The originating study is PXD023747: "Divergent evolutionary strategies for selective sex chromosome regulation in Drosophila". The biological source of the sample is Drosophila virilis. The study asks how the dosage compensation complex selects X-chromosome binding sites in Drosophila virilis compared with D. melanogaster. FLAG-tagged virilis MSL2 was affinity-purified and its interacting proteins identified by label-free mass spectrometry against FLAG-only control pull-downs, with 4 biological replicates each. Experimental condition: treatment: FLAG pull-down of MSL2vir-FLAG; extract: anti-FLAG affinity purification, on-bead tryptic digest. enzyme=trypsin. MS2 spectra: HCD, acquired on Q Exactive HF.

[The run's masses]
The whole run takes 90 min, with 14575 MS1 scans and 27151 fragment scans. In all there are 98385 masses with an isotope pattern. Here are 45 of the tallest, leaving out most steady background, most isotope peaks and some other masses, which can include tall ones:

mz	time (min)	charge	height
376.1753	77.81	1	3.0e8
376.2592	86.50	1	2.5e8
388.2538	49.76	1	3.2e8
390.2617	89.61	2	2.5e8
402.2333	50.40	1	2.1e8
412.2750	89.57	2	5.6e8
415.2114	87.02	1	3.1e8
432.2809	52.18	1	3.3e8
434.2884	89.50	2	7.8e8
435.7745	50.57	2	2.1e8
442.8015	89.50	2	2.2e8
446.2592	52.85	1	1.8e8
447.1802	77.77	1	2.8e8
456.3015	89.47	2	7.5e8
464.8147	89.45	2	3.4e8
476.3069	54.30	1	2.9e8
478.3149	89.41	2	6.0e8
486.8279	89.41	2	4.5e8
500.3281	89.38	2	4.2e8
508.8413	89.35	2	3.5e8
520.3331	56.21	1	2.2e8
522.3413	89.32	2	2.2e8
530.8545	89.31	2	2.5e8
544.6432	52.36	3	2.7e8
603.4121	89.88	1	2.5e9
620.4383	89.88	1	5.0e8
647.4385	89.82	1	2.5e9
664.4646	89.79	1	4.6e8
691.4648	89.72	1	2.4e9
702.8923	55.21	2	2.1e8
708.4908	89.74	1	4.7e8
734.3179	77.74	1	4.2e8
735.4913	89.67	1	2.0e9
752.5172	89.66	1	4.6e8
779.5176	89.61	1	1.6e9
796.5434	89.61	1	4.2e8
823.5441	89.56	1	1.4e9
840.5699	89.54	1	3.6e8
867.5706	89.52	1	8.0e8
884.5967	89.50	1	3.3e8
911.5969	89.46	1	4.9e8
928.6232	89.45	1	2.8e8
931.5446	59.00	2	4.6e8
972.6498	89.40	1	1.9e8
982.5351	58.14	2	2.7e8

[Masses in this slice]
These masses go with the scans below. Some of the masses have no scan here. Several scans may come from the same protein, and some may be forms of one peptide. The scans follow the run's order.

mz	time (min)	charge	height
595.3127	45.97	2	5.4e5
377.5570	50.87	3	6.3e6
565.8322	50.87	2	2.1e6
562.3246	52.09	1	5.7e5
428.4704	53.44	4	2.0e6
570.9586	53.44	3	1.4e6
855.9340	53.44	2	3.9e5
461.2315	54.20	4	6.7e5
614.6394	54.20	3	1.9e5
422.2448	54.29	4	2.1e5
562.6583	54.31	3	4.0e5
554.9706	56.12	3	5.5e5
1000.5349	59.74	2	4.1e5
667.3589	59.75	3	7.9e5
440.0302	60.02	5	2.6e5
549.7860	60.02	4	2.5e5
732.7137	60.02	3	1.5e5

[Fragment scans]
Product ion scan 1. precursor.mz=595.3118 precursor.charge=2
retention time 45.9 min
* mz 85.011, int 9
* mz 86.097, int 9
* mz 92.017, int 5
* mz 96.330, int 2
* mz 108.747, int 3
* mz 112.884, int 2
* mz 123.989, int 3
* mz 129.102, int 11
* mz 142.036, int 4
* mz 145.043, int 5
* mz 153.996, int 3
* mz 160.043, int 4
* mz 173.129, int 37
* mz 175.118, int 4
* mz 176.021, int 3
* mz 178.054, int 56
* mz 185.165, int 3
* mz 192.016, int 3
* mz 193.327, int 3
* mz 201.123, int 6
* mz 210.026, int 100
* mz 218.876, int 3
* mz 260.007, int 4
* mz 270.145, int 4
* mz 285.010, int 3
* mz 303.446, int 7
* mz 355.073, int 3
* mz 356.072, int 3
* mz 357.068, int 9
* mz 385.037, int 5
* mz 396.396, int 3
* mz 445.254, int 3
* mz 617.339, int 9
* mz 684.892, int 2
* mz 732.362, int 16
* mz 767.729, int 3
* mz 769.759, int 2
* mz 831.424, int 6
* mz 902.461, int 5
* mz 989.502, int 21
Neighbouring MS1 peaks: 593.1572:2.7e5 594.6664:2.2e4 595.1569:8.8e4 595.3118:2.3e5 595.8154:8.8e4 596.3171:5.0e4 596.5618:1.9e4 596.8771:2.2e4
Proposed sequence: SISAVDTAAAQR [99%]
Ion assignments: L/I immonium (86.097) | a2 (173.129) | y1 (175.118) | b2 (201.123) | b3-H2O (270.145) | y4 (445.254) | y6 (617.339) | y7 (732.362) | y8 (831.424) | y9 (902.461) | y10 (989.502)

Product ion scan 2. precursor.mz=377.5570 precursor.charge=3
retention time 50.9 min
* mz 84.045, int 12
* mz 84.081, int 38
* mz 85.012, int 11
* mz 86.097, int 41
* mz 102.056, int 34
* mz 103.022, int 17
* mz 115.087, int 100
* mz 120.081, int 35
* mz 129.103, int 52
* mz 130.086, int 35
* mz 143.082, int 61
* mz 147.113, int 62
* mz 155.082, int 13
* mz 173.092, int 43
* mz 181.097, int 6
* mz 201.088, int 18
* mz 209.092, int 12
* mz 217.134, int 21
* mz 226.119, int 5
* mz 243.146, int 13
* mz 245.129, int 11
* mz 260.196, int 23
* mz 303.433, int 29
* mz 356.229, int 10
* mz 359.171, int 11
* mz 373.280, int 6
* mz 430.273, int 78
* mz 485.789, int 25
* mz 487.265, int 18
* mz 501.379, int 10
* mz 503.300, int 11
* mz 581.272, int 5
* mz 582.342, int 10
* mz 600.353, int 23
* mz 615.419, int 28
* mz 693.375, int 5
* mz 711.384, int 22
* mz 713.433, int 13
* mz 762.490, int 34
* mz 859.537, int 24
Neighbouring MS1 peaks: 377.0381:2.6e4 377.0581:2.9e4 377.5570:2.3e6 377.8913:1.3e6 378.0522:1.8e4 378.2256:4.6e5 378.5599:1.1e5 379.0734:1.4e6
Proposed sequence: AAEPFNKIIK [99%]
Ion assignments: E-H2O immonium (84.045) | K-NH3 immonium (84.081) | L/I immonium (86.097) | E immonium (102.056) | a2 (115.087) | F immonium (120.081) | y1-H2O (129.103) | y1-NH3 (130.086) | b2 (143.082) | y1 (147.113) | AE-CO internal (173.092) | AE internal (201.088) | PF-CO internal (217.134) | NK internal (243.146) | PF internal (245.129) | y2 (260.196) | NKI internal (356.229) | PFN internal (359.171) | y3 (373.280) | y7++ (430.273) | y8-H2O++ (485.789) | PFNK internal (487.265) | y4 (501.379) | FNKI internal (503.300) | PFNKI internal (600.353) | y5 (615.419) | PFNKII internal (713.433) | y6 (762.490) | y7 (859.537)

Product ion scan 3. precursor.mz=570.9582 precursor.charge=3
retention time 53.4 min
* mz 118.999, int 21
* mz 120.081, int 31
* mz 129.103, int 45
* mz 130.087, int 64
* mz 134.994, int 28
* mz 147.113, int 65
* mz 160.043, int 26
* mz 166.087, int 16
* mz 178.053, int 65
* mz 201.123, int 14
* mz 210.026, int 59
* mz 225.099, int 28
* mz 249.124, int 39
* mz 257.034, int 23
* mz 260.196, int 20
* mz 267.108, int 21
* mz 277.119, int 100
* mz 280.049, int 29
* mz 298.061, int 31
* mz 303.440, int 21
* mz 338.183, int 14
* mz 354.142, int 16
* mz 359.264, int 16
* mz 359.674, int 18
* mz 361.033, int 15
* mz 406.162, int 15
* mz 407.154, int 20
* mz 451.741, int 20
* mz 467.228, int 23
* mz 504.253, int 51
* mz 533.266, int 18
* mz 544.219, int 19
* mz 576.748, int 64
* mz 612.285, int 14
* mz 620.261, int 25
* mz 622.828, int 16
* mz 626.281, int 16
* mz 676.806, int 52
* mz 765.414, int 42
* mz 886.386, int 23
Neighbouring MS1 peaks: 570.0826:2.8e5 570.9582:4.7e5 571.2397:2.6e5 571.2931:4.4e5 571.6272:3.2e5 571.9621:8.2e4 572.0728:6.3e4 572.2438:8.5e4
Proposed sequence: LSHEVGWHYQDVIK [99%]
Ion assignments: y1-H2O (129.103) | y1-NH3 (130.087) | y1 (147.113) | b2 (201.123) | y2 (260.196) | b3 (338.183) | SHE internal (354.142) | y3 (359.264) | YQD internal (407.154) | y7++ (451.741) | b4 (467.228) | y12+++ (504.253) | y13+++ (533.266) | HYQD internal (544.219) | y10++ (622.828) | b11++ (676.806) | y6 (765.414)

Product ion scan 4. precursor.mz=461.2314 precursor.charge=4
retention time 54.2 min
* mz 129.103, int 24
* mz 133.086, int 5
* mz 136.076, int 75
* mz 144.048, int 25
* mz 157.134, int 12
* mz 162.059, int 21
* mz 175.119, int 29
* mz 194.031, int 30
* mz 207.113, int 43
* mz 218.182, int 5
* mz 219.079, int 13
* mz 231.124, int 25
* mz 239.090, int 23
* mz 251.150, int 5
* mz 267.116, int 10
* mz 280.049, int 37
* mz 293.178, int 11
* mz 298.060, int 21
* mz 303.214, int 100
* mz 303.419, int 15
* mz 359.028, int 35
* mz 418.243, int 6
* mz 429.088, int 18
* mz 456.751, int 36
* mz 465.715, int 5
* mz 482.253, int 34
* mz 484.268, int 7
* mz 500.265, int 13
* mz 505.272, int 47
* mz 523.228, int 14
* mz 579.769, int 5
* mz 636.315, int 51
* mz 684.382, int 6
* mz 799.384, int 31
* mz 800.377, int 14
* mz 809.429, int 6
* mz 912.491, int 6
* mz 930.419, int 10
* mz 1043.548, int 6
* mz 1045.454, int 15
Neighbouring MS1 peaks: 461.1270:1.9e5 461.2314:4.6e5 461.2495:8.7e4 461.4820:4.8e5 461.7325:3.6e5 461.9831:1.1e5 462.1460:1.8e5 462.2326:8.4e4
Proposed sequence: SFKHLALDMYMSDKR [99%]
Ion assignments: Y immonium (136.076) | y1 (175.119) | a2 (207.113) | MS internal (219.079) | HL internal (251.150) | y2 (303.214) | y3 (418.243) | b8++ (456.751) | y7++ (465.715) | b4-H2O (482.253) | b4 (500.265) | y4 (505.272) | y8++ (523.228) | y9++ (579.769) | y5 (636.315) | b6 (684.382) | y6 (799.384) | b8 (912.491) | y7 (930.419) | b9 (1043.548) | y8 (1045.454)

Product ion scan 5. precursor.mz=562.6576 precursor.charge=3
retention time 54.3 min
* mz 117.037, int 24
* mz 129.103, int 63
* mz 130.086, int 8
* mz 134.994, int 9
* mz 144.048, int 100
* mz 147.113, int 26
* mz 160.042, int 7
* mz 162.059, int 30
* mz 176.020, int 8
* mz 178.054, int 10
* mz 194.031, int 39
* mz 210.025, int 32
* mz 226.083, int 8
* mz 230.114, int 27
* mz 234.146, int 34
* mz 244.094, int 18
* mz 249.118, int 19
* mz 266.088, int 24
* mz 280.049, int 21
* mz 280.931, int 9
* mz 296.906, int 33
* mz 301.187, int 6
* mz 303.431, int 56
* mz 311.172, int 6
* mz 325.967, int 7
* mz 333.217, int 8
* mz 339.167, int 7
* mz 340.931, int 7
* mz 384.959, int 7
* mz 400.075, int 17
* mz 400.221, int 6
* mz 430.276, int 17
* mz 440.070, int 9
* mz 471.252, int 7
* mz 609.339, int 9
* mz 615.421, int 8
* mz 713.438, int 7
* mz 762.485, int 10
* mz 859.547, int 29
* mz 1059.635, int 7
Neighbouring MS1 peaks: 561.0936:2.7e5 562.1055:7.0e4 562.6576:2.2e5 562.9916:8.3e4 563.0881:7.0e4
Against scan 2, the neutral mass is about 555.30 Da heavier. Shared peaks include that scan's y1, y5, y6, y7 and y7++.
Proposed sequence: ENIAKAAEPFNKIIK [90%]
Ion assignments: y1-H2O (129.103) | y1-NH3 (130.086) | y1 (147.113) | b2-H2O (226.083) | b2 (244.094) | b3-H2O (339.167) | y7++ (430.276) | b6-H2O (609.339) | y5 (615.421) | y13-NH3++ (713.438) | y6 (762.485) | y7 (859.547) | y9 (1059.635)

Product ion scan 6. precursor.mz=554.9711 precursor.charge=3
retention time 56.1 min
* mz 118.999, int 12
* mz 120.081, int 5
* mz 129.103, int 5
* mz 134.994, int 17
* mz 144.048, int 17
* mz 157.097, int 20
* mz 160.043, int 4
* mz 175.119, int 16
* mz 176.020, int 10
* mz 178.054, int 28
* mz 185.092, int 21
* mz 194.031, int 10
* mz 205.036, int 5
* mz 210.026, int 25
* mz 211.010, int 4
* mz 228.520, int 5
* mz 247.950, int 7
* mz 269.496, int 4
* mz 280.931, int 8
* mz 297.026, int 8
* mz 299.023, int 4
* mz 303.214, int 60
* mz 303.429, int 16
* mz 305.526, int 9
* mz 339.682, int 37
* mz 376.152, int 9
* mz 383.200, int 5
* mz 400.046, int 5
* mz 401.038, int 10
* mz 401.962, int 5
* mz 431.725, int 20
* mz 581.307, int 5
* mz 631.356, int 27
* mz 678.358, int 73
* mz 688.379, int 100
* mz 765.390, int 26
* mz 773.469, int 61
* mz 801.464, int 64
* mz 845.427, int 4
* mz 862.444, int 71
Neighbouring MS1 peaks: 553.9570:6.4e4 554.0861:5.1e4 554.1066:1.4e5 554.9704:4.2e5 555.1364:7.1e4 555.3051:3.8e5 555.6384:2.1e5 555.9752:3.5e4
Proposed sequence: LRVFDGIPSPYDKR [99%]
Ion assignments: F immonium (120.081) | PS-CO internal (157.097) | y1 (175.119) | PS internal (185.092) | y2 (303.214) | y5++ (339.682) | PYD internal (376.152) | y6++ (383.200) | y7++ (431.725) | y4 (581.307) | b5 (631.356) | y5 (678.358) | b6 (688.379) | y6 (765.390) | a7 (773.469) | b7 (801.464) | y7 (862.444)

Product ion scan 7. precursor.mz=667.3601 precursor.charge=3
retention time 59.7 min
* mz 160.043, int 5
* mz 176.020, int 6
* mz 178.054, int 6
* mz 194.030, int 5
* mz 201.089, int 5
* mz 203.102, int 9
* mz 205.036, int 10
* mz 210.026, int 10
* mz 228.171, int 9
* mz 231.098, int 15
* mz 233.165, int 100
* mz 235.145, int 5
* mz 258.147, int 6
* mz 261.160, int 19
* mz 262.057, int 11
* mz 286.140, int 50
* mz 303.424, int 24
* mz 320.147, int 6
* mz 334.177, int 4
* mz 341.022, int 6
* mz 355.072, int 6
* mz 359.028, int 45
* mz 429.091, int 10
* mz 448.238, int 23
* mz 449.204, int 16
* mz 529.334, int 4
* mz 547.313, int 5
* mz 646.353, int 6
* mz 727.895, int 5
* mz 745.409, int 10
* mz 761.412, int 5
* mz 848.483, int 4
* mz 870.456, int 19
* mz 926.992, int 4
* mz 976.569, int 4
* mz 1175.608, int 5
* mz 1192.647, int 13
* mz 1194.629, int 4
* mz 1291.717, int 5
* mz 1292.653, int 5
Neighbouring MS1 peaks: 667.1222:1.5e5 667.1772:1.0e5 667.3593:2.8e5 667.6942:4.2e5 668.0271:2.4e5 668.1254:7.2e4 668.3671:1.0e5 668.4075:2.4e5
Proposed sequence: FLDGLYVSEKTTVVKTEA [99%]
Ion assignments: y2-H2O (201.089) | TT internal (203.102) | VK internal (228.171) | TE internal (231.098) | a2 (233.165) | EK internal (258.147) | b2 (261.160) | LDG internal (286.140) | y3 (320.147) | GLY internal (334.177) | y4 (448.238) | DGLY internal (449.204) | y5 (547.313) | y12++ (646.353) | y13++ (727.895) | y8 (848.483) | y16++ (870.456) | y17++ (926.992) | y9 (976.569) | y11-NH3 (1175.608) | y11 (1192.647) | y12 (1291.717)

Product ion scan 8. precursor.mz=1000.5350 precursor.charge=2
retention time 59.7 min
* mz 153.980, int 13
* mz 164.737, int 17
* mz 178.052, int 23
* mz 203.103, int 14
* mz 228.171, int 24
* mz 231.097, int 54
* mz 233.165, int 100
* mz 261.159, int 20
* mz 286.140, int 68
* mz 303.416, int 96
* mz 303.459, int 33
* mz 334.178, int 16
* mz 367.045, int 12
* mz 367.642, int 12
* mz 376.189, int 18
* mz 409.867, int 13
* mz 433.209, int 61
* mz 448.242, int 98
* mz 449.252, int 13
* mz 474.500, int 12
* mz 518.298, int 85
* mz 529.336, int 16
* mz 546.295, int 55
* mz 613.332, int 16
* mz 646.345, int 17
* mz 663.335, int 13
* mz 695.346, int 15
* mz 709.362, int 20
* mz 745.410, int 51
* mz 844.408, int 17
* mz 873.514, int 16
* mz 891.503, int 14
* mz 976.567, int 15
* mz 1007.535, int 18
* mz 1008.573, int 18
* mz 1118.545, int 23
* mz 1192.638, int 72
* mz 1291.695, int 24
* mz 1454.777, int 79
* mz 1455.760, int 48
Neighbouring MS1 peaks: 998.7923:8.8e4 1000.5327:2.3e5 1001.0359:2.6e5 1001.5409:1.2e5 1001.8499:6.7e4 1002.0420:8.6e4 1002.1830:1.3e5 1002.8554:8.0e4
Same neutral mass as scan 7, in a different charge state and at about the same time. The peaks in common include scan 7's b2, y4, y9, y11 and y12.
Proposed sequence: FLDGLYVSEKTTVVKTEA [99%]
Ion assignments: TT internal (203.103) | VK internal (228.171) | TE internal (231.097) | a2 (233.165) | b2 (261.159) | LDG internal (286.140) | GLY internal (334.178) | b3 (376.189) | b4 (433.209) | y4 (448.242) | a5 (518.298) | b5 (546.295) | b6 (709.362) | b16++ (891.503) | y9 (976.567) | y11 (1192.638) | y12 (1291.695) | y13 (1454.777)

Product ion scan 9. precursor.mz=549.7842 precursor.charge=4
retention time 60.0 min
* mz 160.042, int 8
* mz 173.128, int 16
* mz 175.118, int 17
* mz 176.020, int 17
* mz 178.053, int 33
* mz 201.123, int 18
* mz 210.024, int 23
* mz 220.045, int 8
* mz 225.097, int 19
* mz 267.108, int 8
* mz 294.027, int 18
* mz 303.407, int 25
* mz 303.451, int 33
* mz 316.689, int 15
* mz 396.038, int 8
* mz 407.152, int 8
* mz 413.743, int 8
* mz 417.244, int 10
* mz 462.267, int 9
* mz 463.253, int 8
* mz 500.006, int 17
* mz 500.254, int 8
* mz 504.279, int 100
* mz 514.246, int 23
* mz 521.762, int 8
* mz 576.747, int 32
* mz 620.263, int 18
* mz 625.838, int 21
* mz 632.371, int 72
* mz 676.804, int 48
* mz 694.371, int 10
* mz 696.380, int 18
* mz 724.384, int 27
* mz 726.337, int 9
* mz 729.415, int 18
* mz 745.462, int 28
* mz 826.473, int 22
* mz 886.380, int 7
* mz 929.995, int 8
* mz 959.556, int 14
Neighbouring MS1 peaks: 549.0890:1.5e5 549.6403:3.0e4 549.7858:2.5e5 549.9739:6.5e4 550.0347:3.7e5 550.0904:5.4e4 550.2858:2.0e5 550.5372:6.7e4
Relative to scan 3, this peptide measures about 485.25 Da heavier. Recurring here: that scan's b2 and b11++. Shifted by that mass, divided by the ion's charge: that scan's y1 to 632.371 (y5 here), y2 to 745.462 (y6 here), y7++ to 694.371 (y11++ here).
Proposed sequence: LSHEVGWHYQDVIKSLER [99%]
Ion assignments: a2 (173.128) | y1 (175.118) | b2 (201.123) | SH internal (225.097) | HE internal (267.108) | y5++ (316.689) | y3 (417.244) | y11+++ (463.253) | y4 (504.279) | y10++ (625.838) | y5 (632.371) | b11++ (676.804) | y11++ (694.371) | b12++ (726.337) | y6 (745.462) | y8 (959.556)

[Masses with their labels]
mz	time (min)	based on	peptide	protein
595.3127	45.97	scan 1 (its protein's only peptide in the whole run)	SISAVDTAAAQR	TOG domain-containing protein (B4LH97) (rests on one peptide)
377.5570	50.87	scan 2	AAEPFNKIIK	Large ribosomal subunit protein uL13 (B4M520)
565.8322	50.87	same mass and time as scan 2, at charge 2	AAEPFNKIIK	Large ribosomal subunit protein uL13 (B4M520)
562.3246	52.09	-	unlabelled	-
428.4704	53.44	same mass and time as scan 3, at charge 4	LSHEVGWHYQDVIK	Large ribosomal subunit protein uL13 (B4M520)
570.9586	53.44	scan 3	LSHEVGWHYQDVIK	Large ribosomal subunit protein uL13 (B4M520)
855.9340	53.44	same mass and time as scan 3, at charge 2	LSHEVGWHYQDVIK	Large ribosomal subunit protein uL13 (B4M520)
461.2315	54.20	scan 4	SFKHLALDMYMSDKR	Large ribosomal subunit protein uL6 (B4LV40)
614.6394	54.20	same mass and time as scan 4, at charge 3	SFKHLALDMYMSDKR	Large ribosomal subunit protein uL6 (B4LV40)
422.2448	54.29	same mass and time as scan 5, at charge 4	ENIAKAAEPFNKIIK	Large ribosomal subunit protein uL13 (B4M520)
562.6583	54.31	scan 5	ENIAKAAEPFNKIIK	Large ribosomal subunit protein uL13 (B4M520)
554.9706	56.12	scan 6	LRVFDGIPSPYDKR	Large ribosomal subunit protein uL13 (B4M520)
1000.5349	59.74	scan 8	FLDGLYVSEKTTVVKTEA	Large ribosomal subunit protein uL6 (B4LV40)
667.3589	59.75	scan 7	FLDGLYVSEKTTVVKTEA	Large ribosomal subunit protein uL6 (B4LV40)
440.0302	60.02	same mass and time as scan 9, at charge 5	LSHEVGWHYQDVIKSLER	Large ribosomal subunit protein uL13 (B4M520)
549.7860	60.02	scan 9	LSHEVGWHYQDVIKSLER	Large ribosomal subunit protein uL13 (B4M520)
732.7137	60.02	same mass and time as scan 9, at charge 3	LSHEVGWHYQDVIKSLER	Large ribosomal subunit protein uL13 (B4M520)

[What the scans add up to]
- Scans 2, 3, 5, 6 and 9: 5 peptides of Large ribosomal subunit protein uL13 (Dvir\GJ11043, B4M520). These scans cover residues 104-117, 143-160 and 185-199 of its 205 residues.
- Scans 4, 7 and 8: 2 peptides of Large ribosomal subunit protein uL6 (Dvir\GJ13905, B4LV40). These scans cover residues 37-51 and 173-190 of its 190 residues.